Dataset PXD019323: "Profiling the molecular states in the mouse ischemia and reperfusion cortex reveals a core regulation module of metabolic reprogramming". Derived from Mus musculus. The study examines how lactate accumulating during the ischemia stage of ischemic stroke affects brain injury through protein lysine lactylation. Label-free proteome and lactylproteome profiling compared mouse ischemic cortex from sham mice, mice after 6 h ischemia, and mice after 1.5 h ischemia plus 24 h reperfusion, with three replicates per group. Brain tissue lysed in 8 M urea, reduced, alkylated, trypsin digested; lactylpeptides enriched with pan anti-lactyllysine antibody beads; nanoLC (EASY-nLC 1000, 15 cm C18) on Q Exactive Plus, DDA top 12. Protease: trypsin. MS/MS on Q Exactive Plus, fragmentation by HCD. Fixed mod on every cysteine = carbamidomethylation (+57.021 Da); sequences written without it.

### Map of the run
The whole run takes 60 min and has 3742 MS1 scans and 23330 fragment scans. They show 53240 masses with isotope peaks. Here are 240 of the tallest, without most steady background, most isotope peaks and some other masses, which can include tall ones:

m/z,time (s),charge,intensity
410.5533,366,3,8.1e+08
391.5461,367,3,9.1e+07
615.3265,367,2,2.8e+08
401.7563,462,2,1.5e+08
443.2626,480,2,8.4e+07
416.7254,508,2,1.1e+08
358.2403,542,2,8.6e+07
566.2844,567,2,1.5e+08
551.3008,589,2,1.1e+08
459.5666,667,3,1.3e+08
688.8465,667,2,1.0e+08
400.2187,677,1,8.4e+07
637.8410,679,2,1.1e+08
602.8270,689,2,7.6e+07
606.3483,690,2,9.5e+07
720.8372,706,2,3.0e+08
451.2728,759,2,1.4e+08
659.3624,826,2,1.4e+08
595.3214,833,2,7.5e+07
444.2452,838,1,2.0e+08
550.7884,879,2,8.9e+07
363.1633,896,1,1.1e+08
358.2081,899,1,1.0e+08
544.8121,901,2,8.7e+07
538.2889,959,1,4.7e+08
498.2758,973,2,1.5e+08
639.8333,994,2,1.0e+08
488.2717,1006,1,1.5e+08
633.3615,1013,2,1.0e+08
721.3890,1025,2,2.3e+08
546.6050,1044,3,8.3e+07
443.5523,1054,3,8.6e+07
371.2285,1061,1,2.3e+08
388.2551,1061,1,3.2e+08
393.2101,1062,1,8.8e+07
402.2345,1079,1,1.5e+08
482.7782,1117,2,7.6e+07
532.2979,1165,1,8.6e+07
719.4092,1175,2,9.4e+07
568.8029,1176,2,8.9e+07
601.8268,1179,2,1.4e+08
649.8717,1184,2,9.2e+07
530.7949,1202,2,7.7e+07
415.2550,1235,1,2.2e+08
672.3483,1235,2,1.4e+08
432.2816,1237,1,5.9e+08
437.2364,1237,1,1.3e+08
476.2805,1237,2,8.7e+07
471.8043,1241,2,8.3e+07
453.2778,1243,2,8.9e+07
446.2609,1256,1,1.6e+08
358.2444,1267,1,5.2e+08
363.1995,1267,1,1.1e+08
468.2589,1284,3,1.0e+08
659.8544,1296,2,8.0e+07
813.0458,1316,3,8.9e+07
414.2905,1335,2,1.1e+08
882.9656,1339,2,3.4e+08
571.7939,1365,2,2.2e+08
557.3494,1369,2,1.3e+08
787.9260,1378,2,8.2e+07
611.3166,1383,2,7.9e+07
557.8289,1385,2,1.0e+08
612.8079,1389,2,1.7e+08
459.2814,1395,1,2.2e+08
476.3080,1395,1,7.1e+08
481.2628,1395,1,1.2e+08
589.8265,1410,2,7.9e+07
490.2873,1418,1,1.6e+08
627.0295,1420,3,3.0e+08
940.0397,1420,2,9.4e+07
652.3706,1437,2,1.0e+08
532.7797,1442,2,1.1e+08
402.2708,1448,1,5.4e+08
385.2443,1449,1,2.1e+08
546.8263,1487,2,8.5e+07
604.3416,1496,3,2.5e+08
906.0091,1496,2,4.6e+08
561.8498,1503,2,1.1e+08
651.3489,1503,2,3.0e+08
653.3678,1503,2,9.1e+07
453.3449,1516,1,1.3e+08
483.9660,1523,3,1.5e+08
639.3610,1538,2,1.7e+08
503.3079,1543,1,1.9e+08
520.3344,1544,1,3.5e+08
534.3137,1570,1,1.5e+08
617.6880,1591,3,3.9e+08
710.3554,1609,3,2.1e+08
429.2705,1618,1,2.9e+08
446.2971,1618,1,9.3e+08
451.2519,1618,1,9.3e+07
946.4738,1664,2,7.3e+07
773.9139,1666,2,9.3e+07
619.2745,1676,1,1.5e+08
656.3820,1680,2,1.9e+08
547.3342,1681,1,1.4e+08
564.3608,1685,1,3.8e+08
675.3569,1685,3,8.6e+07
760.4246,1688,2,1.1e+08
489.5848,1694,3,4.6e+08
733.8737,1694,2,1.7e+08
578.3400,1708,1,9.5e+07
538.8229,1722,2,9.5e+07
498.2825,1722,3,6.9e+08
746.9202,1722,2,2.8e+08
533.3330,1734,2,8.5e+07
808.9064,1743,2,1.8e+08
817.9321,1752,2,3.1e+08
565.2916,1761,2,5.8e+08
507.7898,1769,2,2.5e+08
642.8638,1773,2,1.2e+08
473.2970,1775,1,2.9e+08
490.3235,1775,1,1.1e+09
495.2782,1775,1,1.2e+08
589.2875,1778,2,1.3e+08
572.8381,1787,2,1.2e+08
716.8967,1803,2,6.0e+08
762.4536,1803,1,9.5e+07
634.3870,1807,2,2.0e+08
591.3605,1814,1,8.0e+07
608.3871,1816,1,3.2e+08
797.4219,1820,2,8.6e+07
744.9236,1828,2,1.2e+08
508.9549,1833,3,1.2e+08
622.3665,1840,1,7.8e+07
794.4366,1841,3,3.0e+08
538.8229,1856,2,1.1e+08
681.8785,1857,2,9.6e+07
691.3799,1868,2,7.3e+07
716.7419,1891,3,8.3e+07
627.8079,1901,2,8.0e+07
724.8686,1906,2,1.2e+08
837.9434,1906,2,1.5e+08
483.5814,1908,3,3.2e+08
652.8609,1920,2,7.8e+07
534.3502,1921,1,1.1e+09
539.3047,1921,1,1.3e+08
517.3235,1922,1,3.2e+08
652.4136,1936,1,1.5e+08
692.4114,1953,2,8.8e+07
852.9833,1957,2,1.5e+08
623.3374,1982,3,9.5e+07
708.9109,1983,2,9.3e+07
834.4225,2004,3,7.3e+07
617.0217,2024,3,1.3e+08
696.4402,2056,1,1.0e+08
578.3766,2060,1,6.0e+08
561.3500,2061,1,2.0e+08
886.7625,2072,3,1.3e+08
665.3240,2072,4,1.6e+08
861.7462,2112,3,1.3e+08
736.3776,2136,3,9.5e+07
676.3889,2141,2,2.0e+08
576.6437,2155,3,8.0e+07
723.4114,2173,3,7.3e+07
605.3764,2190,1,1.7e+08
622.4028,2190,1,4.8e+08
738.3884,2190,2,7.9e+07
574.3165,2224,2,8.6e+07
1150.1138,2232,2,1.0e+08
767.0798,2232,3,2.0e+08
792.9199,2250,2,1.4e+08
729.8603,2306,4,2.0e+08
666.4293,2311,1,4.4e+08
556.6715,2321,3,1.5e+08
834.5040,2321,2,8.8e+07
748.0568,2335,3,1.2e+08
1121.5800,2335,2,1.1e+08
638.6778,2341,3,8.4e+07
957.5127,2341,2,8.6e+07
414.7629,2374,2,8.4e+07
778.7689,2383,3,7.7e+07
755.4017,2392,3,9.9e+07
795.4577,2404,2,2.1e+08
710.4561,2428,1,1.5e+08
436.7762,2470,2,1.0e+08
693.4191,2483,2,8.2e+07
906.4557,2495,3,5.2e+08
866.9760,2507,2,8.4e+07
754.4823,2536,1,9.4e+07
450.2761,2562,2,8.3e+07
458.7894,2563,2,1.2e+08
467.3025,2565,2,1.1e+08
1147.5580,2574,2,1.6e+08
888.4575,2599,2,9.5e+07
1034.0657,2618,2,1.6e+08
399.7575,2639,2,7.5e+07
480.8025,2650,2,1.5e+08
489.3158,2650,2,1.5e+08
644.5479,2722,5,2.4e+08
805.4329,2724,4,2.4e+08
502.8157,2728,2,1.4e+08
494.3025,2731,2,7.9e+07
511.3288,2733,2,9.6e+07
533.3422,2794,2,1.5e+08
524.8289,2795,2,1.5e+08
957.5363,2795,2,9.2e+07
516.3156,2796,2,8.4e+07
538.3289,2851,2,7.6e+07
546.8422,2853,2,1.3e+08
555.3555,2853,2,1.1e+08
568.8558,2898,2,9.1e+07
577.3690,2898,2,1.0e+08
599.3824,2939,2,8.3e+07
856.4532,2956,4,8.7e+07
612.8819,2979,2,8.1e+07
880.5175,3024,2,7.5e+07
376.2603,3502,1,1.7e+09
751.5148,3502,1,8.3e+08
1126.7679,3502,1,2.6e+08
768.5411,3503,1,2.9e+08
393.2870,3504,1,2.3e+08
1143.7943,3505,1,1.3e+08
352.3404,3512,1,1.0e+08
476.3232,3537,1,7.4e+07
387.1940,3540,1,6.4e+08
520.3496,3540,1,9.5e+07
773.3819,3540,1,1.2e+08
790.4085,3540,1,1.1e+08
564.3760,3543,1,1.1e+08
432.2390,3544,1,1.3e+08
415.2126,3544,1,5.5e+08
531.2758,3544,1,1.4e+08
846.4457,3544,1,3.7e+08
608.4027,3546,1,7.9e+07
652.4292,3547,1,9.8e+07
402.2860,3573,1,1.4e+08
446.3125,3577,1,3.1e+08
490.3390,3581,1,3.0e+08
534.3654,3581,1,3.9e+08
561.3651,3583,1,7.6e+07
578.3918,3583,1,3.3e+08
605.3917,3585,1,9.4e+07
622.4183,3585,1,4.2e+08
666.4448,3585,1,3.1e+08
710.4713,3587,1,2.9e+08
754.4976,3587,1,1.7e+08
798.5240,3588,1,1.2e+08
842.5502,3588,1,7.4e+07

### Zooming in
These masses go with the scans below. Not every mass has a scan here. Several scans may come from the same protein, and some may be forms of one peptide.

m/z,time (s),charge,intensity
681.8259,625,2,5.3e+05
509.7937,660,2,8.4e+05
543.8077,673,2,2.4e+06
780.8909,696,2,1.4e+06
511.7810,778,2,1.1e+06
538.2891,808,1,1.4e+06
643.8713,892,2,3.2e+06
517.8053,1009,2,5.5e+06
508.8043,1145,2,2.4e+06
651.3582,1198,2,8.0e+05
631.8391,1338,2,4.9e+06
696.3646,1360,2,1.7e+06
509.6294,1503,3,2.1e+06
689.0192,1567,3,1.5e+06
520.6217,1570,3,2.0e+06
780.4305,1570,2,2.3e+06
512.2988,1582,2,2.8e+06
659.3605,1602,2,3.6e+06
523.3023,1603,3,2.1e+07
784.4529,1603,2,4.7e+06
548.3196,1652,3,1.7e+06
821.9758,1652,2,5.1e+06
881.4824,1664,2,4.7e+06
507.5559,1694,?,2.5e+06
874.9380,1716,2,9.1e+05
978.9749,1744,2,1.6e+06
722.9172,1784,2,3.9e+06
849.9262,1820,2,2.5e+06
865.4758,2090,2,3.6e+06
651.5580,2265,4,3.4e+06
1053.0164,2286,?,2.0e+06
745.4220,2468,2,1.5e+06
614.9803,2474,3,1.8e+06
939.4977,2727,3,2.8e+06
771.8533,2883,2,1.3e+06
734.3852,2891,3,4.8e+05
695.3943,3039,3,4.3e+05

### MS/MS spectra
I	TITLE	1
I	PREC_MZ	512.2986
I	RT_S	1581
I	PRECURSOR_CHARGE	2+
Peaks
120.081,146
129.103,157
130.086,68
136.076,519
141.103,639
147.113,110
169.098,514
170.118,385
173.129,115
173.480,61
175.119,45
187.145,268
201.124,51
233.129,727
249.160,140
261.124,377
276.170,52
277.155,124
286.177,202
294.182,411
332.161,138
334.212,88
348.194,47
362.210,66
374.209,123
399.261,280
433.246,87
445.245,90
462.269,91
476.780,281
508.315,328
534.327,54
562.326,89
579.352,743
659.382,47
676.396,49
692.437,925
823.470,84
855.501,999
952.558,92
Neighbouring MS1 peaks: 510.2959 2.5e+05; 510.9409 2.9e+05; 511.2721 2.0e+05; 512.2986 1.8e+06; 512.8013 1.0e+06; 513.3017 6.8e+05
Peptide call: APYLAK[+86.0368]FK
Probability: 0.90
Interpreted peaks:
855.501: y6
692.437: y5
579.352: y4
233.129: internal PY-CO
141.103: a2
136.076: immonium Y
169.098: b2
294.182: y2
261.124: internal PY
508.315: y3
476.780: y7++
399.261: internal LAK[+86.0368]
286.177: internal AK[+86.0368]
129.103: y1-H2O
120.081: immonium F
332.161: b3
277.155: y2-NH3
374.209: internal PYL
147.113: y1
952.558: y7
445.245: b4
562.326: y4-NH3
334.212: internal K[+86.0368]F-CO
433.246: internal AK[+86.0368]F
130.086: y1-NH3
362.210: internal K[+86.0368]F
276.170: y2-H2O
348.194: internal YLA
659.382: internal PYLAK[+86.0368]

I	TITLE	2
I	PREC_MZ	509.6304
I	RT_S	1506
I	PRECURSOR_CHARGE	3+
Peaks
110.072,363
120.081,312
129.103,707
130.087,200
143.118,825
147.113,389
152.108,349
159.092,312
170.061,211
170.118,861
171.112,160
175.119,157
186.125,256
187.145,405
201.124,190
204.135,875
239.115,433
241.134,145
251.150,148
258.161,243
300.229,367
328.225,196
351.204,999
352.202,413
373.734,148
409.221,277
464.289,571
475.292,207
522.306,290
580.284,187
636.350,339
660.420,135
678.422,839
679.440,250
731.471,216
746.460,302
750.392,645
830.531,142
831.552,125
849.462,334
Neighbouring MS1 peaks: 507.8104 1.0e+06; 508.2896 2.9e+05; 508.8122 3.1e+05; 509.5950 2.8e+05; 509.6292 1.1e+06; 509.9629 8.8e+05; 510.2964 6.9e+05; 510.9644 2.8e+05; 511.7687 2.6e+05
Peptide call: AVTHLNNVK[+86.0368]LFGK
Probability: 0.90
Interpreted peaks:
351.204: y3
204.135: y2
678.422: y5
143.118: a2
129.103: y1-H2O
750.392: b7
464.289: y4
239.115: internal TH
352.202: internal THL
147.113: y1
300.229: internal K[+86.0368]L-CO
110.072: immonium H
636.350: b6
849.462: b8
120.081: immonium F
522.306: b5
409.221: b4
186.125: y2-H2O
475.292: internal K[+86.0368]LF
130.087: y1-NH3
328.225: internal K[+86.0368]L
201.124: internal VT
171.112: b2
251.150: internal HL

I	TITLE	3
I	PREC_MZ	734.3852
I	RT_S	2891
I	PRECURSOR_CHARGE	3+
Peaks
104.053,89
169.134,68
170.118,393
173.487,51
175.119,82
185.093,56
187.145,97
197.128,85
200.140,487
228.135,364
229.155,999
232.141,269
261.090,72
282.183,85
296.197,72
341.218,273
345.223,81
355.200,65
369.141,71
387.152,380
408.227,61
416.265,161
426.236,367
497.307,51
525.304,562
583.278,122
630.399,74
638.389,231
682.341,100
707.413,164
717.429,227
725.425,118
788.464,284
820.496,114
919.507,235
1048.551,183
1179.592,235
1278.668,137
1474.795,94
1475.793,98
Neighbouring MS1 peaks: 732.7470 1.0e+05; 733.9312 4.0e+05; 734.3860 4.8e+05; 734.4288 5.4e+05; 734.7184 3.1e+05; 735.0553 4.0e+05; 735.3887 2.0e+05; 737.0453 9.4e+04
Peptide call: NLLPSSDPVVMEMASK[+86.0368]AIGR
Probability: 0.90
Interpreted peaks:
525.304: b5
200.140: a2
387.152: internal PSSD
228.135: b2
788.464: y7
341.218: b3
232.141: y2
919.507: y8
1179.592: y10
717.429: y6
1048.551: y9
416.265: y4
1278.668: y11
583.278: internal PSSDPV
1475.793: y13 13C
1474.795: y13
104.053: immonium M
197.128: internal PV
175.119: y1
345.223: y3
630.399: y5
296.197: internal PVV
261.090: internal ME
169.134: internal PV-CO
185.093: internal PS
497.307: a5

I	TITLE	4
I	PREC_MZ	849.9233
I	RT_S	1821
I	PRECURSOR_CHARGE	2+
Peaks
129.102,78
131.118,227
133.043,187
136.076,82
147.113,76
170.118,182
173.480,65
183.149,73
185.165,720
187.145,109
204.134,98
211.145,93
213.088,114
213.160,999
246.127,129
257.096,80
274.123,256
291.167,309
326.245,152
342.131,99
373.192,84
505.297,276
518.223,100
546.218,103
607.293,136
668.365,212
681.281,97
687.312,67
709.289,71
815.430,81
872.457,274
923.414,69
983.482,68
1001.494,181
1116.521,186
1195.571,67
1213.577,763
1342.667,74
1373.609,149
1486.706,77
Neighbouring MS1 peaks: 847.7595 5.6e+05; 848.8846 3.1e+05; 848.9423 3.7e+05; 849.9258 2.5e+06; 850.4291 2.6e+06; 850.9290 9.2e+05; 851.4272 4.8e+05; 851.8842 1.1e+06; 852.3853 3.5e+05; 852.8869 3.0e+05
Peptide call: LVICPDEGFYK[+86.0368]SGK
Probability: 0.90
Interpreted peaks:
213.160: b2
1213.577: y10
185.165: a2
291.167: y3
505.297: y4
872.457: y7
274.123: internal IC
668.365: y5
133.043: immonium C(cam)
1116.521: y9
1001.494: y8
326.245: b3
1373.609: y11
607.293: y10++
246.127: internal IC-CO
213.088: internal PD
546.218: internal PDEGF
342.131: internal PDE
204.134: y2
373.192: internal VIC
136.076: immonium Y
815.430: y6
129.102: y1-H2O
1486.706: y12
147.113: y1
709.289: internal PDEGFY
983.482: y8-H2O
1195.571: y10-H2O
687.312: y11++

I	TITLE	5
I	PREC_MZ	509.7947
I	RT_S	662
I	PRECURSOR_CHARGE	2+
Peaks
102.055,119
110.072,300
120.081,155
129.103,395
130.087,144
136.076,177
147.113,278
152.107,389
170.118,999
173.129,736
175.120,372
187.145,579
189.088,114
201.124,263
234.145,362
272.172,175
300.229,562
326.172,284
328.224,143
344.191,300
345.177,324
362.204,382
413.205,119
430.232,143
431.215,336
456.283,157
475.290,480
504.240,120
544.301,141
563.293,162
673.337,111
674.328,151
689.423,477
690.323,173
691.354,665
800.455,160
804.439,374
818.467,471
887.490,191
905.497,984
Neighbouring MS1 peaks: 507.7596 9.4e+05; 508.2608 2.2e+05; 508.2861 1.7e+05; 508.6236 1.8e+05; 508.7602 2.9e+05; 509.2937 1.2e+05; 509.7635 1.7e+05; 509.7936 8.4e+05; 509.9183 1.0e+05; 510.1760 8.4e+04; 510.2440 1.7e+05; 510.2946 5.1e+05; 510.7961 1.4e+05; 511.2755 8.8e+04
Peptide call: LSEK[+86.0368]LQSK
Probability: 0.90
Interpreted peaks:
905.497: y7
173.129: a2
300.229: internal K[+86.0368]L-CO
475.290: y4
689.423: y5
818.467: y6
129.103: y1-H2O
362.204: y3
234.145: y2
431.215: internal SEK[+86.0368]
345.177: y3-NH3
344.191: y3-H2O
147.113: y1
201.124: b2
887.490: y7-H2O
800.455: y6-H2O
456.283: internal K[+86.0368]LQ
130.087: y1-NH3
328.224: internal K[+86.0368]L
544.301: b4
413.205: internal SEK[+86.0368]-H2O
102.055: immonium E

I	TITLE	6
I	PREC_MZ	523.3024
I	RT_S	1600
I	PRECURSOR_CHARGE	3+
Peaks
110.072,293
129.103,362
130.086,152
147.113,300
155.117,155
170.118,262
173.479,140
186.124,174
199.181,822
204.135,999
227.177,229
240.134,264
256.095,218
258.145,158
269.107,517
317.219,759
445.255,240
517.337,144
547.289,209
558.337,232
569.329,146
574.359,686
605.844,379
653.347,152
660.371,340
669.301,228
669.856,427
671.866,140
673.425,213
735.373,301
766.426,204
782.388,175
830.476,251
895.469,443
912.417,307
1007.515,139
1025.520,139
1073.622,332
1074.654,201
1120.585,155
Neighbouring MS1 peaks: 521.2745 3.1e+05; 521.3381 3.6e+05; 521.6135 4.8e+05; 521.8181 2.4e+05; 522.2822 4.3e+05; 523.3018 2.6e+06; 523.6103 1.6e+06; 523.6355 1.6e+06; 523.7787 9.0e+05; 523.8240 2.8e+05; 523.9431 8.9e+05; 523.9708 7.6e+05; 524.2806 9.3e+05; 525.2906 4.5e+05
Peptide call: LLMHGK[+86.0368]EVGSIIGK
Probability: 0.90
Interpreted peaks:
204.135: y2
199.181: a2
317.219: y3
574.359: y6
269.107: internal MH
895.469: b7
605.844: y11++
129.103: y1-H2O
1073.622: y10
147.113: y1
110.072: immonium H
240.134: internal GSI-H2O
227.177: b2
673.425: y7
766.426: b6
186.124: y2-H2O
258.145: internal GSI
1120.585: b10-H2O
130.086: y1-NH3
517.337: y5

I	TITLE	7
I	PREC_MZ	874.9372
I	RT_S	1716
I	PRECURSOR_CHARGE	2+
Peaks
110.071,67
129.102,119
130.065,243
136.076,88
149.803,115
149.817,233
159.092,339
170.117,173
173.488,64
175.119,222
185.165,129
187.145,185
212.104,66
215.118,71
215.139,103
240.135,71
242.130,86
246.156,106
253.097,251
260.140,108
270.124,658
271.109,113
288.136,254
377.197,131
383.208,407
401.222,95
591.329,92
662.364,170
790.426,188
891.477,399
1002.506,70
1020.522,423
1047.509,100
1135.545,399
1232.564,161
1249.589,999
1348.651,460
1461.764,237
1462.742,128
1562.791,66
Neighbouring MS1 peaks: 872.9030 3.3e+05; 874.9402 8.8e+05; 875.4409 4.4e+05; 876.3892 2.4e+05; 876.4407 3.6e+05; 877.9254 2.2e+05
Peptide call: WTLVNDETQAK[+86.0368]MAR
Probability: 0.90
Interpreted peaks:
1249.589: y10
270.124: b2-H2O
1348.651: y11
1020.522: y8
383.208: b3-H2O
891.477: y7
1135.545: y9
159.092: immonium W
288.136: b2
1461.764: y12
175.119: y1
790.426: y6
187.145: internal TL-CO
662.364: y5
1232.564: y10-NH3
377.197: y3
260.140: a2
246.156: y2
215.139: internal TL
401.222: b3
591.329: y4
1002.506: y8-H2O
1562.791: y13

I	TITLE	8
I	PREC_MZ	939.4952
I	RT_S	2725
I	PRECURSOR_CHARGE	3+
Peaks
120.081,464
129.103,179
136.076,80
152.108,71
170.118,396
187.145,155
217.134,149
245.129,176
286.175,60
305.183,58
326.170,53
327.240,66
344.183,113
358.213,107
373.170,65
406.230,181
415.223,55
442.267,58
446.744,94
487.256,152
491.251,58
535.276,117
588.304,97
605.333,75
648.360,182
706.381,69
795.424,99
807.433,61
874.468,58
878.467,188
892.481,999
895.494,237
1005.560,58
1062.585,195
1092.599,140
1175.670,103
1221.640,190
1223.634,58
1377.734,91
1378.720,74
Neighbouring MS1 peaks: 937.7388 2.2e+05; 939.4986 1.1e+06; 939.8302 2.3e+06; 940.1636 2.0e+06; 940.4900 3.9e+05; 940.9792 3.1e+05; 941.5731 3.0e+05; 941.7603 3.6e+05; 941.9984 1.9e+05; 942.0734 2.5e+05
Peptide call: KVVDYTTAK[+86.0368]EFADSLGIPFLETSAK
Probability: 0.90
Interpreted peaks:
892.481: y8
120.081: immonium F
1062.585: y10
1221.640: b10
878.467: b8
648.360: y6
406.230: y4
129.103: y1-H2O
245.129: internal PF
487.256: internal PFLE
217.134: internal PF-CO
1092.599: b9
535.276: y5
344.183: internal K[+86.0368]E
358.213: internal IPF
1175.670: y11
795.424: y7
588.304: b5-NH3
446.744: y8++
1377.734: y13
136.076: immonium Y
605.333: b5
706.381: b6
327.240: b3
373.170: internal DSLG
807.433: b7
286.175: internal AK[+86.0368]
1005.560: y9
491.251: internal K[+86.0368]EF
874.468: y8-H2O
305.183: y3
442.267: b4
415.223: internal AK[+86.0368]E
326.170: internal K[+86.0368]E-H2O

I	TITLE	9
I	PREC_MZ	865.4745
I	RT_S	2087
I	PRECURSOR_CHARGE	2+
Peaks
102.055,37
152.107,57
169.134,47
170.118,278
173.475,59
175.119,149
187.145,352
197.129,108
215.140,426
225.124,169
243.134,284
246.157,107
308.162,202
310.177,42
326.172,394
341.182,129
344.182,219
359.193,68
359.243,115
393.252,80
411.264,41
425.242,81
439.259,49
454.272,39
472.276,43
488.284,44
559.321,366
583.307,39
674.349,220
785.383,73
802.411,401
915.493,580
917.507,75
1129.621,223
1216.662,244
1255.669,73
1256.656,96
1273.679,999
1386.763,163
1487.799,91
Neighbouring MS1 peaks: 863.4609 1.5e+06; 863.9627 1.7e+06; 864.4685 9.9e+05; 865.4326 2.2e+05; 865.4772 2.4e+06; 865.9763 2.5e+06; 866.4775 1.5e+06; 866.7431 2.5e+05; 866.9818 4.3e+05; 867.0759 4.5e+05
Peptide call: ELTIGSK[+86.0368]LQDAEIAR
Probability: 0.90
Interpreted peaks:
1273.679: y11
915.493: y8
215.140: a2
802.411: y7
326.172: b3-H2O
559.321: y5
243.134: b2
1216.662: y10
1129.621: y9
674.349: y6
344.182: b3
225.124: b2-H2O
1386.763: y12
175.119: y1
341.182: internal GSK[+86.0368]-H2O
359.243: y3
246.157: y2
1256.656: y11-NH3
1487.799: y13
1255.669: y11-H2O
785.383: y7-NH3
359.193: internal GSK[+86.0368]
439.259: b4-H2O
488.284: y4
472.276: internal IGSK[+86.0368]
583.307: b6-H2O
102.055: a1

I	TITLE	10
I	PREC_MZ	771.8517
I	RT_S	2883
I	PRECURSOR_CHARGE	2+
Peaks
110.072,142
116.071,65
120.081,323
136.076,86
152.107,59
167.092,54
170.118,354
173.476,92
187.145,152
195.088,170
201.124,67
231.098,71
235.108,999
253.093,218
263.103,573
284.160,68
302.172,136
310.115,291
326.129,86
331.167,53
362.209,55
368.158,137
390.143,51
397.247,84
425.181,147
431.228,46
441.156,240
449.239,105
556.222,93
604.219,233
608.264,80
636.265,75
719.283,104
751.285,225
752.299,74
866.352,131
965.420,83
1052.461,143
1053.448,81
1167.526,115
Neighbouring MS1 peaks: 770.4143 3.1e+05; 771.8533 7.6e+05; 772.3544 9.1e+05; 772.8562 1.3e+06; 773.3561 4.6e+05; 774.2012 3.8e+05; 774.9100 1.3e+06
Peptide call: DFLSK[+86.0368]FYMGHDP
Probability: 0.90
Interpreted peaks:
235.108: a2
263.103: b2
120.081: immonium F
310.115: internal GHD
441.156: internal MGHD
253.093: internal HD
195.088: internal GH
425.181: y4
110.072: immonium H
368.158: y3
302.172: internal SK[+86.0368]
866.352: y7
1167.526: y9
449.239: internal SK[+86.0368]F
719.283: y6
556.222: y5
136.076: immonium Y
326.129: internal MGH
231.098: y2
284.160: internal SK[+86.0368]-H2O
201.124: internal LS
116.071: y1
362.209: internal K[+86.0368]F
167.092: internal GH-CO
431.228: internal SK[+86.0368]F-H2O

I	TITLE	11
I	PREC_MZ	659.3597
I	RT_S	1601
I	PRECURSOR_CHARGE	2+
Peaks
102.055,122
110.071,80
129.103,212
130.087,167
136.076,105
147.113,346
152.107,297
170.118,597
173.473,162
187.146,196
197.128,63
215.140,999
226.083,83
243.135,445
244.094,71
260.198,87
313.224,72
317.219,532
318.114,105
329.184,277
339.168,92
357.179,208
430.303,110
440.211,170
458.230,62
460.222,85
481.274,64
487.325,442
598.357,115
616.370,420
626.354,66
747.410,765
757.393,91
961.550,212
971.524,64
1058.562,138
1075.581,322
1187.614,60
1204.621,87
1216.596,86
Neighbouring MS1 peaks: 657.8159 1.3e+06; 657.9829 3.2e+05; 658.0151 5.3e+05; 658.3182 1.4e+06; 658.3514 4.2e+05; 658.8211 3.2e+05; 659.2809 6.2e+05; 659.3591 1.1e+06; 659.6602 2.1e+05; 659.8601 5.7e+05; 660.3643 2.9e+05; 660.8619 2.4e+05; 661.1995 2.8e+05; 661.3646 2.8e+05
Peptide call: LENK[+86.0368]MEGIGLK
Probability: 0.90
Interpreted peaks:
215.140: a2
747.410: y7
317.219: y3
243.135: b2
487.325: y5
616.370: y6
147.113: y1
1075.581: y9
329.184: a3
961.550: y8
129.103: y1-H2O
357.179: b3
130.087: y1-NH3
1058.562: y9-NH3
102.055: immonium E
598.357: y6-H2O
430.303: y4
318.114: internal MEG
339.168: b3-H2O
260.198: y2
1204.621: y10
460.222: internal NK[+86.0368]M
226.083: internal EN-H2O
244.094: internal EN
481.274: y8++
1187.614: y10-NH3

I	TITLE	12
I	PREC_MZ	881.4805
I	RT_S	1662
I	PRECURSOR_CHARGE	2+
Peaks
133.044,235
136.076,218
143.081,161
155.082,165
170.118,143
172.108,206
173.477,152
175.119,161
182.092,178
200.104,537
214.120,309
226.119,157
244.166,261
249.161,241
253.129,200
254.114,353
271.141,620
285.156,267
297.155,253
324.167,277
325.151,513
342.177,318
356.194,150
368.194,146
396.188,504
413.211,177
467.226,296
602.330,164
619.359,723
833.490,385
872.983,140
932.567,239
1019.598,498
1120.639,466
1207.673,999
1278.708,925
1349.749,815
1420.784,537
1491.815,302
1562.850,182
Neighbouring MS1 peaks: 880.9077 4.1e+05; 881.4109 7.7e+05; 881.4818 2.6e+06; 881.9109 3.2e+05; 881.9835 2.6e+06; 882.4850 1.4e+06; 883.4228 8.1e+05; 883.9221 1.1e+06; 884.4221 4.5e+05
Peptide call: QAAAAAASTSVK[+86.0368]PIFSR
Probability: 0.90
Interpreted peaks:
1207.673: y10
1278.708: y11
1349.749: y12
619.359: y5
271.141: b3
200.104: b2
1420.784: y13
325.151: b4-NH3
396.188: b5-NH3
1019.598: y8
1120.639: y9
833.490: y6
254.114: b3-NH3
342.177: b4
214.120: internal AAA
1491.815: y14
467.226: b6-NH3
324.167: b4-H2O
285.156: internal AAAA
932.567: y7
172.108: a2
253.129: b3-H2O
1562.850: y15
182.092: b2-H2O
413.211: b5
602.330: y5-NH3
143.081: internal AA
175.119: y1

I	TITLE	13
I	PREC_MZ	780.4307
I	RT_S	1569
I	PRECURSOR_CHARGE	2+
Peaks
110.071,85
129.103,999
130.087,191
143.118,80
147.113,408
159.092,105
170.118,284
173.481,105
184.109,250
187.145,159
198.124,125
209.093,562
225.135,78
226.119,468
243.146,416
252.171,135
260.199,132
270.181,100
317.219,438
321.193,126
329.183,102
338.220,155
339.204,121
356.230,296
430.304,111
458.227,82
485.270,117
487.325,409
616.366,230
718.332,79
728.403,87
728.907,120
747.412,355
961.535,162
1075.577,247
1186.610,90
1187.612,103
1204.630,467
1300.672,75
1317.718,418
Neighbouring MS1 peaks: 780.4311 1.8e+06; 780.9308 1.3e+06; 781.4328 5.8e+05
Against scan 11, the neutral mass is about 242.14 Da heavier. Shared peaks include scan 11's y3, y4, y5, y6, y7, y8, y9 and y10. Moved by the same mass: scan 11's b2 to 485.270 (b4 here).
Peptide call: NKLENK[+86.0368]MEGIGLK
Probability: 0.90
Interpreted peaks:
129.103: y1-H2O
226.119: b2-NH3
1204.630: y10
317.219: y3
1317.718: y11
243.146: b2
487.325: y5
147.113: y1
747.412: y7
356.230: b3
1075.577: y9
616.366: y6
130.087: y1-NH3
961.535: y8
338.220: b3-H2O
260.199: y2
339.204: b3-NH3
485.270: b4
430.304: y4
1187.612: y10-NH3
329.183: internal NK[+86.0368]
1186.610: y10-H2O
458.227: internal ENK[+86.0368]
225.135: b2-H2O
1300.672: b11

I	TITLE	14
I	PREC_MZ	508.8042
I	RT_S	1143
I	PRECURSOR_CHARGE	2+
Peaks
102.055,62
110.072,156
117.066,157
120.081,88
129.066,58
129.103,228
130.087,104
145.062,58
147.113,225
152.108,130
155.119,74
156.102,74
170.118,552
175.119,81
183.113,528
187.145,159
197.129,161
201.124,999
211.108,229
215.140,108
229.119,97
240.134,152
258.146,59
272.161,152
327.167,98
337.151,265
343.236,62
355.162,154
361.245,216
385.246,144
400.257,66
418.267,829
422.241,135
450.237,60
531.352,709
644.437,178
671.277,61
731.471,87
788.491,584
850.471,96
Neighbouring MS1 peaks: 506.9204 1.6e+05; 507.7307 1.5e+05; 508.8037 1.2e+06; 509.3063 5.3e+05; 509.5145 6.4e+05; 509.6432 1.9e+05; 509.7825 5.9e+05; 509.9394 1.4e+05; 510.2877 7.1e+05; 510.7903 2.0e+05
Peptide call: EVGSIIGK[+86.0368]K
Probability: 0.90
Interpreted peaks:
201.124: a2
418.267: y3
531.352: y4
788.491: y7
211.108: b2-H2O
129.103: y1-H2O
147.113: y1
361.245: y2
644.437: y5
117.066: internal GS-CO
355.162: b4-H2O
272.161: internal GK[+86.0368]
385.246: internal IGK[+86.0368]
130.087: y1-NH3
229.119: b2
731.471: y6
400.257: y3-H2O
102.055: a1
343.236: y2-H2O
258.146: a3
145.062: internal GS

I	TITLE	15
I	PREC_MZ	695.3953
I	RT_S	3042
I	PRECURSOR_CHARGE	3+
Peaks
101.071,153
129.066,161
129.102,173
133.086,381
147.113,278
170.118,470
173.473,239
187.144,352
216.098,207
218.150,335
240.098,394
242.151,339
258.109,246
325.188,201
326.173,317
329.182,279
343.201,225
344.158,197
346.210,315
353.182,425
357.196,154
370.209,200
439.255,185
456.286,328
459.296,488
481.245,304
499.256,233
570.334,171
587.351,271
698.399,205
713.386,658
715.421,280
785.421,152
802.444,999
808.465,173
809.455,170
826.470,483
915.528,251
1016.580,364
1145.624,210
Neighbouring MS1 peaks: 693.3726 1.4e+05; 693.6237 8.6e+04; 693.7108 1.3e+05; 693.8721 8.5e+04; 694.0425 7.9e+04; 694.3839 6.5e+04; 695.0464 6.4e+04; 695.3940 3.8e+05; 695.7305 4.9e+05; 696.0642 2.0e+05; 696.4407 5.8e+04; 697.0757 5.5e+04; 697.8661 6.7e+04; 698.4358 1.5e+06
Peptide call: EQIQK[+86.0368]IIETLSQQLQAK
Probability: 0.90
Interpreted peaks:
802.444: y7
713.386: b5
459.296: y4
826.470: b6
353.182: b3-H2O
240.098: b2-H2O
1016.580: y9
242.151: internal QI
218.150: y2
456.286: internal IQK[+86.0368]
346.210: y3
481.245: b4-H2O
715.421: y6
329.182: y3-NH3
147.113: y1
587.351: y5
915.528: y8
258.109: b2
499.256: b4
343.201: a3
1145.624: y10
216.098: internal SQ
370.209: internal QIQ
344.158: internal SQQ
129.102: y1-H2O
808.465: b6-H2O
570.334: y5-NH3
809.455: b6-NH3
357.196: b5++
101.071: immonium Q
785.421: y7-NH3

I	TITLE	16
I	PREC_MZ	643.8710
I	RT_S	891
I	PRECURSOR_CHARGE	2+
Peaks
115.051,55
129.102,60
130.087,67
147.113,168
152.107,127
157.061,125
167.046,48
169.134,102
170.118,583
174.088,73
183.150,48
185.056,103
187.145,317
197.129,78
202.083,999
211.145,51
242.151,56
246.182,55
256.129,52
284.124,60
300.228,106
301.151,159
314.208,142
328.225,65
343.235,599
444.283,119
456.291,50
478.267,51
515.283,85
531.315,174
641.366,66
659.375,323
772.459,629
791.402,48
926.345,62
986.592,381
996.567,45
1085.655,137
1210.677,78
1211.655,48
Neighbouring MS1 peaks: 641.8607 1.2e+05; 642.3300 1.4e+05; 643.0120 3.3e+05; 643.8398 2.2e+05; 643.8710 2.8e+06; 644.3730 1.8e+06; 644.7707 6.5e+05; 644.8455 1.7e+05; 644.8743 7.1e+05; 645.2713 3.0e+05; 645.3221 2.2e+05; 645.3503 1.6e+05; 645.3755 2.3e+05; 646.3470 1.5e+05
Peptide call: SNVK[+86.0368]IQSTPVK
Probability: 0.90
Interpreted peaks:
202.083: b2
772.459: y7
343.235: y3
986.592: y8
659.375: y6
531.315: y5
147.113: y1
301.151: b3
314.208: internal VK[+86.0368]
1085.655: y9
444.283: y4
300.228: internal K[+86.0368]I-CO
185.056: b2-NH3
169.134: internal PV-CO
515.283: b4
197.129: internal PV
174.088: a2
130.087: y1-NH3
641.366: y6-H2O
328.225: internal K[+86.0368]I
284.124: b3-NH3
129.102: y1-H2O
242.151: internal IQ
246.182: y2

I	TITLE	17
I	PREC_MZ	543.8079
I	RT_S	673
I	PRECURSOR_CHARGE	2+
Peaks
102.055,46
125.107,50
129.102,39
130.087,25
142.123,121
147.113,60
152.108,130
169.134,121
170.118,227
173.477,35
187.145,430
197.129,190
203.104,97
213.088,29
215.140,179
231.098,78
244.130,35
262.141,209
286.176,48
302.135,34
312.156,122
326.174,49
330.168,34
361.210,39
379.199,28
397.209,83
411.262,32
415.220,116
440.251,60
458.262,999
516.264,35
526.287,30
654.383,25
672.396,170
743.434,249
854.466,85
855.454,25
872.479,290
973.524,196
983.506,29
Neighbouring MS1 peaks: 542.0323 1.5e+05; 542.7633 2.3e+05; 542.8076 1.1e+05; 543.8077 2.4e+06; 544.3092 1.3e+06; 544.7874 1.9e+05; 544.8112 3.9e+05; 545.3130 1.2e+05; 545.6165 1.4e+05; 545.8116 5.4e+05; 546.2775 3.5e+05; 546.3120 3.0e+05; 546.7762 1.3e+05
Peptide call: LTEAK[+86.0368]PVDK
Probability: 0.90
Interpreted peaks:
458.262: y4
187.145: a2
872.479: y7
743.434: y6
262.141: y2
973.524: y8
197.129: b2-H2O
215.140: b2
672.396: y5
312.156: internal PVD
415.220: b4
203.104: internal TE-CO
854.466: y7-H2O
397.209: b4-H2O
231.098: internal TE
147.113: y1
440.251: y4-H2O
326.174: b3-H2O
286.176: internal AK[+86.0368]
102.055: immonium E
129.102: y1-H2O
361.210: y3
244.130: y2-H2O
302.135: internal TEA
411.262: internal K[+86.0368]PV
526.287: internal K[+86.0368]PVD
213.088: internal TE-H2O
130.087: y1-NH3
654.383: y5-H2O
855.454: y7-NH3

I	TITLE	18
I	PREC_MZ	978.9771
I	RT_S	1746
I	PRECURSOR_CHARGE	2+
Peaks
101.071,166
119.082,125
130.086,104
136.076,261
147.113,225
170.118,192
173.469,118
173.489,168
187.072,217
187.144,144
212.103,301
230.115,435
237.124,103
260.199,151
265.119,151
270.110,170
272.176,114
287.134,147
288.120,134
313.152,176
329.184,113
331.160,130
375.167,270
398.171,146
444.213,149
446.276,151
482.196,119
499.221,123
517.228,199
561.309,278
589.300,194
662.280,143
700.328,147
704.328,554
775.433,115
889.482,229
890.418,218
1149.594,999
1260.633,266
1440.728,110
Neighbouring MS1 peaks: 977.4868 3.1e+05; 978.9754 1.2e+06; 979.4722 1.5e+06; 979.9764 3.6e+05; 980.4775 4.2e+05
Peptide call: ADTQTYQPYNK[+86.0368]DWIK
Probability: 0.90
Interpreted peaks:
1149.594: y8
704.328: internal PYNK[+86.0368]D
230.115: internal TQ
212.103: internal TQ-H2O
561.309: y4
375.167: internal PYN
1260.633: y9-NH3
136.076: immonium Y
889.482: y6
147.113: y1
187.072: b2
517.228: b5
589.300: internal PYNK[+86.0368]
313.152: internal TQT-H2O
270.110: b3-H2O
101.071: immonium Q
446.276: y3
260.199: y2
265.119: internal TY
444.213: internal NK[+86.0368]D
398.171: b4-H2O
662.280: b6-H2O
288.120: b3
331.160: internal TQT
499.221: b5-H2O
775.433: y5
329.184: internal NK[+86.0368]
1440.728: y10
130.086: y1-NH3
237.124: internal TY-CO

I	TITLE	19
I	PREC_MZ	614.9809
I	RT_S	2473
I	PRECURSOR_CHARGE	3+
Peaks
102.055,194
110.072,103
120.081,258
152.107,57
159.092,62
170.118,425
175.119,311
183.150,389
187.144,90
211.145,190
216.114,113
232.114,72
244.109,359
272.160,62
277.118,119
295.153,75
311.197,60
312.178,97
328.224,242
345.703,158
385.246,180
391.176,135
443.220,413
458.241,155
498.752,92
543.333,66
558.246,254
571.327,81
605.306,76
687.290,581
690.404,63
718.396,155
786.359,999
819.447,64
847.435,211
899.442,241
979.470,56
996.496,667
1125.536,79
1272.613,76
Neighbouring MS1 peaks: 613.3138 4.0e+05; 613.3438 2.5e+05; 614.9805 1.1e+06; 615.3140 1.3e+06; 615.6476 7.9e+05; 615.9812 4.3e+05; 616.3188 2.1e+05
Peptide call: LK[+86.0368]GWFEPIVEDMHR
Probability: 0.80
Interpreted peaks:
786.359: y6
996.496: y8
687.290: y5
443.220: y3
183.150: internal PI-CO
244.109: internal GW
175.119: y1
120.081: immonium F
558.246: y4
328.224: b2
899.442: y7
847.435: b6
102.055: immonium E
211.145: internal PI
385.246: b3
718.396: b5
458.241: internal K[+86.0368]GW
391.176: internal GWF
277.118: internal FE
216.114: internal GW-CO
110.072: immonium H
312.178: y2
498.752: y8++
571.327: b4
1125.536: y9
605.306: internal K[+86.0368]GWF
1272.613: y10
295.153: y2-NH3
543.333: a4
819.447: a6
690.404: a5
159.092: immonium W
272.160: internal K[+86.0368]G
311.197: b2-NH3
979.470: y8-NH3

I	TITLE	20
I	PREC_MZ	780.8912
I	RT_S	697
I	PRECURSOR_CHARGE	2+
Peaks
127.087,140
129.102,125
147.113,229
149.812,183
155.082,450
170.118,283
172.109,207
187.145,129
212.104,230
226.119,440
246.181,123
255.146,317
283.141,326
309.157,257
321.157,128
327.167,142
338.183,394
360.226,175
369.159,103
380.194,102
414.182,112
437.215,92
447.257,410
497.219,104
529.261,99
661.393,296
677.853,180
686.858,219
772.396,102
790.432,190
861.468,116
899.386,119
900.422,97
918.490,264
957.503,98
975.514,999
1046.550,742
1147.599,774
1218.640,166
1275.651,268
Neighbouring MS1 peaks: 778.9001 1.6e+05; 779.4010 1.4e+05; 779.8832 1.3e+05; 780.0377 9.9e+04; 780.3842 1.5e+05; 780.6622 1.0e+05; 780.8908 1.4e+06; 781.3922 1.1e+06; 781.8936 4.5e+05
Peptide call: MGPGATAGGAEK[+86.0368]SNVK
Probability: 0.90
Interpreted peaks:
975.514: y9
1147.599: y11
1046.550: y10
155.082: internal GP
226.119: internal PGA
447.257: y4
283.141: internal GPGA
661.393: y5
1275.651: y13
918.490: y8
212.104: internal GPG
147.113: y1
686.858: y14++
790.432: y6
677.853: y14-H2O++
360.226: y3
1218.640: y12
327.167: internal PGAT
127.087: internal GP-CO
129.102: y1-H2O
246.181: y2
861.468: y7
414.182: b5
497.219: b6-H2O
957.503: y9-H2O

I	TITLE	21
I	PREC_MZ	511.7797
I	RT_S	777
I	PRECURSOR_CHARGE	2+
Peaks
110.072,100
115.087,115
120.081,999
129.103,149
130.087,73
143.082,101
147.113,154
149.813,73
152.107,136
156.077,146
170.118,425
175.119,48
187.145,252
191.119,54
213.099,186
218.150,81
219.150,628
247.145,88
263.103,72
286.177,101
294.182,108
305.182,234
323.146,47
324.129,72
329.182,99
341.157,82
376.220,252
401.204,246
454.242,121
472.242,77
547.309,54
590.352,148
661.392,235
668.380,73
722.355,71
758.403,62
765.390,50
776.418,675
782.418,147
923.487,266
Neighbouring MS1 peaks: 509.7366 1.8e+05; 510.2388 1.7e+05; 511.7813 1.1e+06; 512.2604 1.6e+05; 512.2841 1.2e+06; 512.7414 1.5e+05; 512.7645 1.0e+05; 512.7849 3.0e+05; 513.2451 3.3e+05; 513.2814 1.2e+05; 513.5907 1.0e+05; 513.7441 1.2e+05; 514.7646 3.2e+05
Peptide call: VFDAK[+86.0368]ASAK
Probability: 0.90
Interpreted peaks:
120.081: immonium F
776.418: y7
219.150: a2
923.487: y8
376.220: y4
401.204: internal DAK[+86.0368]
661.392: y6
305.182: y3
147.113: y1
129.103: y1-H2O
590.352: y5
286.177: internal AK[+86.0368]
247.145: b2
218.150: y2
472.242: internal DAK[+86.0368]A
130.087: y1-NH3
263.103: internal FD
758.403: y7-H2O

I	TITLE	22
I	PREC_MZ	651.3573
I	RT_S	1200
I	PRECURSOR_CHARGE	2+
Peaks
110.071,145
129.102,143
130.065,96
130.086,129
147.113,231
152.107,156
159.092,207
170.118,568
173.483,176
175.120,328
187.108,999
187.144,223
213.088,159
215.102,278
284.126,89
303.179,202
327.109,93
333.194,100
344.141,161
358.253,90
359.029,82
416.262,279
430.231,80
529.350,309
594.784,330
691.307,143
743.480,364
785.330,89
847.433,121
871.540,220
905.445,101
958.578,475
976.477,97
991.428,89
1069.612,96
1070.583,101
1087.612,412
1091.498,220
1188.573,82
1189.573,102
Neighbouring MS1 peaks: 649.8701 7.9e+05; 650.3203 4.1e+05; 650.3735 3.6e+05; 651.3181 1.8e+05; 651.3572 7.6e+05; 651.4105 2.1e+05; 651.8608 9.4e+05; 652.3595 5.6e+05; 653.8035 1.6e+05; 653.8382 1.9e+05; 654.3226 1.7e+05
Peptide call: DVESQK[+86.0368]ILQR
Probability: 0.90
Interpreted peaks:
187.108: a2
958.578: y7
1087.612: y8
743.480: y5
175.120: y1
529.350: y4
416.262: y3
215.102: b2
871.540: y6
303.179: y2
344.141: b3
1070.583: y8-NH3
1069.612: y8-H2O
430.231: internal SQK[+86.0368]

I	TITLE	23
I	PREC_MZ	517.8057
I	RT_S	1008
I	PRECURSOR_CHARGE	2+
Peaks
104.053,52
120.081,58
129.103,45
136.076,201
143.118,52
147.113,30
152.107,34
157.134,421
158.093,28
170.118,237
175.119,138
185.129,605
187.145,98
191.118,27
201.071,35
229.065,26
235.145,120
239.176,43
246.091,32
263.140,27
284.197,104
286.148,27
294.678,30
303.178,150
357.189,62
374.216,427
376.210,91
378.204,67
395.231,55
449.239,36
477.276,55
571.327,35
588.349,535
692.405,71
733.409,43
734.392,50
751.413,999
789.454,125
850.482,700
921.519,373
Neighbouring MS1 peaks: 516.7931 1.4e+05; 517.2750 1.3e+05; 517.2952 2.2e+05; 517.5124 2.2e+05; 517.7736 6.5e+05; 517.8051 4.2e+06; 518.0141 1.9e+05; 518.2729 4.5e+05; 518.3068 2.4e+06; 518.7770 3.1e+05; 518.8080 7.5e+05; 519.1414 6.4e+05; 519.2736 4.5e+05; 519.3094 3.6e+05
Peptide call: LAVYK[+86.0368]AGAR
Probability: 0.90
Interpreted peaks:
751.413: y6
850.482: y7
185.129: b2
588.349: y5
374.216: y4
157.134: a2
921.519: y8
136.076: immonium Y
303.178: y3
175.119: y1
789.454: b7
235.145: internal VY-CO
284.197: b3
376.210: y6++
378.204: internal YK[+86.0368]
357.189: y4-NH3
395.231: b7++
477.276: internal VYK[+86.0368]
734.392: y6-NH3
449.239: internal YK[+86.0368]A
571.327: y5-NH3
294.678: y5++
158.093: y1-NH3
263.140: internal VY

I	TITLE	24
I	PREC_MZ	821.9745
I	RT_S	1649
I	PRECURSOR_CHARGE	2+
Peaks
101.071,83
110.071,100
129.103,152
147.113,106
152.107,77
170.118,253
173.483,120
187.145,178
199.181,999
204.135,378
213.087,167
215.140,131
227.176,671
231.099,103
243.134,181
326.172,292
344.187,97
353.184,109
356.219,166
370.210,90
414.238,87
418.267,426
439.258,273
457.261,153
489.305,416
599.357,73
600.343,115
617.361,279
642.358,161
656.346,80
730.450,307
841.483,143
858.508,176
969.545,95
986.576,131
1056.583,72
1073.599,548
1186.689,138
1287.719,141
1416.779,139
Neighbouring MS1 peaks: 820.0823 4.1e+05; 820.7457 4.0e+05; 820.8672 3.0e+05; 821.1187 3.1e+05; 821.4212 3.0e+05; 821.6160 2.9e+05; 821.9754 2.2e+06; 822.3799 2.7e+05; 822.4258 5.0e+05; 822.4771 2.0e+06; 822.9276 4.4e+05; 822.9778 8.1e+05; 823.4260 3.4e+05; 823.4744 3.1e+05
Peptide call: IIETLSQQLQAK[+86.0368]GK
Probability: 0.90
Interpreted peaks:
199.181: a2
227.176: b2
1073.599: y9
418.267: y3
489.305: y4
204.135: y2
730.450: y6
617.361: y5
439.258: b4-H2O
243.134: internal IE
187.145: internal TL-CO
858.508: y7
213.087: internal ET-H2O
356.219: b3
457.261: b4
129.103: y1-H2O
841.483: y7-NH3
1287.719: y11
1416.779: y12
1186.689: y10
215.140: internal TL
986.576: y8
600.343: y5-NH3
147.113: y1
231.099: internal ET
969.545: y8-NH3
370.210: internal QQL
414.238: internal QAK[+86.0368]
101.071: immonium Q
1056.583: y9-NH3

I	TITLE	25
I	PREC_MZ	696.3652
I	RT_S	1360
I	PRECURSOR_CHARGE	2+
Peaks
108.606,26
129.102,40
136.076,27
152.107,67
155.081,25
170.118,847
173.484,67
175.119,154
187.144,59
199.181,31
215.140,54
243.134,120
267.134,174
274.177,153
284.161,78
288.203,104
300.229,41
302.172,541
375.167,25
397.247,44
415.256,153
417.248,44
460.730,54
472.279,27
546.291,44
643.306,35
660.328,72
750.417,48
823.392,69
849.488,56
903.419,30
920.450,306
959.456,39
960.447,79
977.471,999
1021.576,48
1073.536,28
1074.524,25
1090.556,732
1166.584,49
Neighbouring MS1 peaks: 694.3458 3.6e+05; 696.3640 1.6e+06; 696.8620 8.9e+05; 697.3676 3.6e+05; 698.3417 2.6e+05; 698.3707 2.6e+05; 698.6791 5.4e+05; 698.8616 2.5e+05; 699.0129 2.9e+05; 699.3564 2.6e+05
Peptide call: SK[+86.0368]LGPYNEELR
Probability: 0.90
Interpreted peaks:
977.471: y8
1090.556: y9
302.172: b2
920.450: y7
175.119: y1
415.256: b3
274.177: a2
243.134: internal EL
288.203: y2
960.447: y8-NH3
284.161: b2-H2O
660.328: y5
823.392: y6
215.140: internal EL-CO
460.730: y7++
417.248: y3
397.247: b3-H2O
546.291: y4
959.456: y8-H2O
643.306: y5-NH3
903.419: y7-NH3
1073.536: y9-NH3
136.076: immonium Y
472.279: b4
375.167: internal PYN
155.081: internal GP

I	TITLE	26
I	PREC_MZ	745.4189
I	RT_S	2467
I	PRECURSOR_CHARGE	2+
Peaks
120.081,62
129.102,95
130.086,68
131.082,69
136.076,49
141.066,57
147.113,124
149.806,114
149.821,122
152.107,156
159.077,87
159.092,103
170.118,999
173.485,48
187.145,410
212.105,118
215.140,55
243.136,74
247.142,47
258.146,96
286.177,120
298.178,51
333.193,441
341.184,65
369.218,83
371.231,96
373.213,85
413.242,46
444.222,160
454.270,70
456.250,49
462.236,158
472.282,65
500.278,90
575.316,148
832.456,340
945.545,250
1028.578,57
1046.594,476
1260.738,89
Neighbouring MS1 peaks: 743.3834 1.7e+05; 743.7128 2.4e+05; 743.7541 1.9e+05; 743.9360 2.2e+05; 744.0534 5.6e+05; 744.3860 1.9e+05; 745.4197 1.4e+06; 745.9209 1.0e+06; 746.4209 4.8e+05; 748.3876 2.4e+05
Peptide call: ASAK[+86.0368]TLSGLLEWK
Probability: 0.90
Interpreted peaks:
1046.594: y9
333.193: y2
187.145: internal TL-CO
832.456: y7
945.545: y8
444.222: y3-H2O
462.236: y3
575.316: y4
147.113: y1
286.177: internal AK[+86.0368]
212.105: b3-H2O
159.092: immonium W
258.146: internal LSG
371.231: internal LSGL
129.102: y1-H2O
1260.738: y10
159.077: b2
373.213: b7++
243.136: internal LE
131.082: a2
130.086: y1-NH3
141.066: b2-H2O
215.140: internal TL
413.242: internal GLLE

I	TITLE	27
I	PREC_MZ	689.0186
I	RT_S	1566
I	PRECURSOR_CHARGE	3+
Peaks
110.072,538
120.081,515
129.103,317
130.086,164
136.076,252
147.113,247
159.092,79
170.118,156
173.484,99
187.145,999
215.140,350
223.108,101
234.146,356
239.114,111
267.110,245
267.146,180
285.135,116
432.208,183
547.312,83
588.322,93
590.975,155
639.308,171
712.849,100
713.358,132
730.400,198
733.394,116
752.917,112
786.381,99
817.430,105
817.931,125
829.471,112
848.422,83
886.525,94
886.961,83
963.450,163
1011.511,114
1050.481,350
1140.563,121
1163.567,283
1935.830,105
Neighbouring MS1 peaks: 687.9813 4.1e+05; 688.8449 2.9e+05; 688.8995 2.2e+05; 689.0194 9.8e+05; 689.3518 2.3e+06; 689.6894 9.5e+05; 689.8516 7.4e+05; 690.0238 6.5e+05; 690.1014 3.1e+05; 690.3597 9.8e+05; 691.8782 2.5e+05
Peptide call: FFHETETPRPK[+86.0368]DFLSK
Probability: 0.35
Interpreted peaks:
110.072: immonium H
120.081: immonium F
234.146: y2
129.103: y1-H2O
147.113: y1
432.208: b3
267.146: a2
130.086: y1-NH3
590.975: y14+++
817.931: y13++ 13C
752.917: y12++
817.430: y13++
786.381: b12++

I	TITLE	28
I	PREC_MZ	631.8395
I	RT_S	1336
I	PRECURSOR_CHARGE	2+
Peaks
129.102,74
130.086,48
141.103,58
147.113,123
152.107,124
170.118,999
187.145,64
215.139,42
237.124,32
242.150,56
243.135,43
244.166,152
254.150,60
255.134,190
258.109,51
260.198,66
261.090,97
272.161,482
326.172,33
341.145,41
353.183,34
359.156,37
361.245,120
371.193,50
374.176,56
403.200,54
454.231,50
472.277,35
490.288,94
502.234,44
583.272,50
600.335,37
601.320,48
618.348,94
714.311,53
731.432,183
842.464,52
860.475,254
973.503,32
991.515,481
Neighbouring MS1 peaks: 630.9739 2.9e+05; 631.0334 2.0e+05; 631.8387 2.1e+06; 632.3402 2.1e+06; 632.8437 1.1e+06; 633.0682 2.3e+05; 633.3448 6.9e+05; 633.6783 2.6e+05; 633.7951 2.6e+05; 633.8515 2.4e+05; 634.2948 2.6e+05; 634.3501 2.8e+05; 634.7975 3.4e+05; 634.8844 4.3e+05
Peptide call: GK[+86.0368]MELQETIK
Probability: 0.90
Interpreted peaks:
272.161: b2
991.515: y8
860.475: y7
255.134: b2-NH3
731.432: y6
244.166: a2
147.113: y1
361.245: y3
261.090: internal ME
618.348: y5
490.288: y4
129.102: y1-H2O
260.198: y2
187.145: internal TI-CO
254.150: b2-H2O
242.150: internal LQ
374.176: internal MEL
403.200: b3
842.464: y7-H2O
258.109: internal QE
371.193: internal ELQ
130.086: y1-NH3
601.320: y5-NH3
502.234: internal MELQ
243.135: internal EL
215.139: internal TI
341.145: internal QET-H2O
359.156: internal QET
600.335: y5-H2O
472.277: y4-H2O
353.183: internal ELQ-H2O
973.503: y8-H2O

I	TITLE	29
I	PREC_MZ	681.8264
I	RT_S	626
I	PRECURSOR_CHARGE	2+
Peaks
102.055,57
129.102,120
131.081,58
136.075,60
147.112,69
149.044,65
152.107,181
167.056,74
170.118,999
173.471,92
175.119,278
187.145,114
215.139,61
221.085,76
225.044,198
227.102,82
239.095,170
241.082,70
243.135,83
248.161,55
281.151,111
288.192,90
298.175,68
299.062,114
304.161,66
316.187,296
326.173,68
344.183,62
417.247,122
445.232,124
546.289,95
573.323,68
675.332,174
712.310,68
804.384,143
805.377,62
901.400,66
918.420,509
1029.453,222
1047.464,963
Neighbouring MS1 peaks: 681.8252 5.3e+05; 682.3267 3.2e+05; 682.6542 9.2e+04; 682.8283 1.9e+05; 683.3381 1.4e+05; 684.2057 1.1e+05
Peptide call: TK[+86.0368]ENEEELER
Probability: 0.90
Interpreted peaks:
1047.464: y8
918.420: y7
316.187: b2
175.119: y1
1029.453: y8-H2O
675.332: y5
804.384: y6
445.232: b3
417.247: y3
546.289: y4
288.192: a2
243.135: internal EL
326.173: internal K[+86.0368]E-H2O
298.175: b2-H2O
304.161: y2
901.400: y7-NH3
344.183: internal K[+86.0368]E
215.139: internal EL-CO
102.055: immonium E

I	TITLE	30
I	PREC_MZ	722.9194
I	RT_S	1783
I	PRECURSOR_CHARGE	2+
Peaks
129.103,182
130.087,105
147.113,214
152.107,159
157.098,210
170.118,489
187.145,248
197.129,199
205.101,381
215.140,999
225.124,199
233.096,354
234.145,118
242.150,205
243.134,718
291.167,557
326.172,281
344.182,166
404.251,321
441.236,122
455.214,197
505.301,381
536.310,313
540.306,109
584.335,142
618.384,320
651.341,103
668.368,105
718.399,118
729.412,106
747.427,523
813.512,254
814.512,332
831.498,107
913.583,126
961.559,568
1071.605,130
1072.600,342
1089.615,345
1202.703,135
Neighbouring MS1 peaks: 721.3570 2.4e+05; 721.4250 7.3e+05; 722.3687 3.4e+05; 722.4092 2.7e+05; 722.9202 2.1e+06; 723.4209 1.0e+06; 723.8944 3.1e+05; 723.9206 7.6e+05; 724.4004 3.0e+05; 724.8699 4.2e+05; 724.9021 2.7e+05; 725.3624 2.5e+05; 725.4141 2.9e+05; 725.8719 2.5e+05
Peptide call: ELIQK[+86.0368]ELTIGSK
Probability: 0.90
Interpreted peaks:
215.140: a2
243.134: b2
961.559: y8
291.167: y3
747.427: y7
505.301: y5
1089.615: y9
1072.600: y9-NH3
404.251: y4
618.384: y6
536.310: y9-H2O++
326.172: internal K[+86.0368]E-H2O
147.113: y1
242.150: internal IQ
225.124: b2-H2O
129.103: y1-H2O
344.182: internal K[+86.0368]E
1202.703: y10
1071.605: y9-H2O
234.145: y2
729.412: y7-H2O
130.087: y1-NH3

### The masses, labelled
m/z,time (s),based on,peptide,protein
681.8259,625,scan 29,TK[+86.0368]ENEEELER,Pi4ka
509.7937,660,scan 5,LSEK[+86.0368]LQSK,Pi4ka
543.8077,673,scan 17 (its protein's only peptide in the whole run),LTEAK[+86.0368]PVDK,Mrpl12 (rests on one peptide)
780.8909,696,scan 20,MGPGATAGGAEK[+86.0368]SNVK,Rab1a
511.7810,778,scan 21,VFDAK[+86.0368]ASAK,Hnrnpll
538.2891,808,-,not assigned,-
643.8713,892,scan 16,SNVK[+86.0368]IQSTPVK,Rab1a
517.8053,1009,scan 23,LAVYK[+86.0368]AGAR,Apoe
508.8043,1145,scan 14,EVGSIIGK[+86.0368]K,Pcbp1 (or a close relative)
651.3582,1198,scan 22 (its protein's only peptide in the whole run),DVESQK[+86.0368]ILQR,Lsm12 (rests on one peptide)
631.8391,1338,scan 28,GK[+86.0368]MELQETIK,Ndufa6
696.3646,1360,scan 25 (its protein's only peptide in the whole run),SK[+86.0368]LGPYNEELR,Tbcb (rests on one peptide)
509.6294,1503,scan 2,AVTHLNNVK[+86.0368]LFGK,Hnrnpll
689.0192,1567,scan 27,FFHETETPRPK[+86.0368]DFLSK (only a guess),"Ndufa6, if the peptide is right"
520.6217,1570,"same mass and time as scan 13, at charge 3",NKLENK[+86.0368]MEGIGLK,Arl6ip5
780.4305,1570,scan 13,NKLENK[+86.0368]MEGIGLK,Arl6ip5
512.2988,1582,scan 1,APYLAK[+86.0368]FK,Pi4ka
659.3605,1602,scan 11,LENK[+86.0368]MEGIGLK,Arl6ip5
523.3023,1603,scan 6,LLMHGK[+86.0368]EVGSIIGK,Pcbp1 (or a close relative)
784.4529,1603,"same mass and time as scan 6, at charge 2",LLMHGK[+86.0368]EVGSIIGK,Pcbp1 (or a close relative)
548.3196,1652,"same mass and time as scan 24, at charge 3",IIETLSQQLQAK[+86.0368]GK,Pfdn2
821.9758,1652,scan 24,IIETLSQQLQAK[+86.0368]GK,Pfdn2
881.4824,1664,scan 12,QAAAAAASTSVK[+86.0368]PIFSR,Ndufa6
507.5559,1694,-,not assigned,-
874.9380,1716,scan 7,WTLVNDETQAK[+86.0368]MAR,Mtor
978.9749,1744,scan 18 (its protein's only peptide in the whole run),ADTQTYQPYNK[+86.0368]DWIK,Erh (rests on one peptide)
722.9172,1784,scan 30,ELIQK[+86.0368]ELTIGSK,S100a6
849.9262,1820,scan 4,LVICPDEGFYK[+86.0368]SGK,Ube2m
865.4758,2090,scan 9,ELTIGSK[+86.0368]LQDAEIAR,S100a6
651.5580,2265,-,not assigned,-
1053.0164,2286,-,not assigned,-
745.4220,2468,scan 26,ASAK[+86.0368]TLSGLLEWK,Hnrnpll
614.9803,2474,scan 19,LK[+86.0368]GWFEPIVEDMHR (uncertain),"Apoe, if the peptide is right"
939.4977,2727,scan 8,KVVDYTTAK[+86.0368]EFADSLGIPFLETSAK,Rab1a
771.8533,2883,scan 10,DFLSK[+86.0368]FYMGHDP,Ndufa6
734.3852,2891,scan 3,NLLPSSDPVVMEMASK[+86.0368]AIGR,Mtor
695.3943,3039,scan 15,EQIQK[+86.0368]IIETLSQQLQAK,Pfdn2

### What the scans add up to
- Scans 1, 5 and 29: 3 peptides of Phosphatidylinositol 4-kinase alpha (Pi4ka, E9Q3L2). These scans cover residues 465-472, 960-969 and 1804-1811 of its 2105 residues.
- Scans 2, 21 and 26: 3 peptides of Heterogeneous nuclear ribonucleoprotein L-like (Hnrnpll, Q921F4). These scans cover residues 437-449 and 536-553 of its 591 residues.
- Scans 3 and 7: 2 peptides of Serine/threonine-protein kinase mTOR (Mtor, Q9JLN9). These scans cover residues 113-132 and 1501-1514 of its 2549 residues.
- Scans 6 and 14: 2 peptides of Poly(rC)-binding protein 1 (Pcbp1, P60335). These scans cover residues 18-32 of its 356 residues. Each could also come from a close relative.
- Scans 8, 16 and 20: 3 peptides of Ras-related protein Rab-1A (Rab1a, P62821). These scans cover residues 132-156 and 176-198 of its 205 residues.
- Scans 9 and 30: 2 peptides of Protein S100-A6 (S100a6, P14069). These scans cover residues 36-55 of its 89 residues.
- Scans 10, 12 and 28: 3 peptides of NADH dehydrogenase [ubiquinone] 1 alpha subcomplex subunit 6 (Ndufa6, Q9CQZ5). These scans cover residues 10-26, 89-98 and 120-131 of its 131 residues. Scan 27 may belong here too.
- Scans 11 and 13: 2 peptides of PRA1 family protein 3 (Arl6ip5, Q8R5J9). These scans cover residues 146-158 of its 188 residues.
- Scans 15 and 24: 2 peptides of Prefoldin subunit 2 (Pfdn2, O70591). These scans cover residues 95-113 of its 154 residues.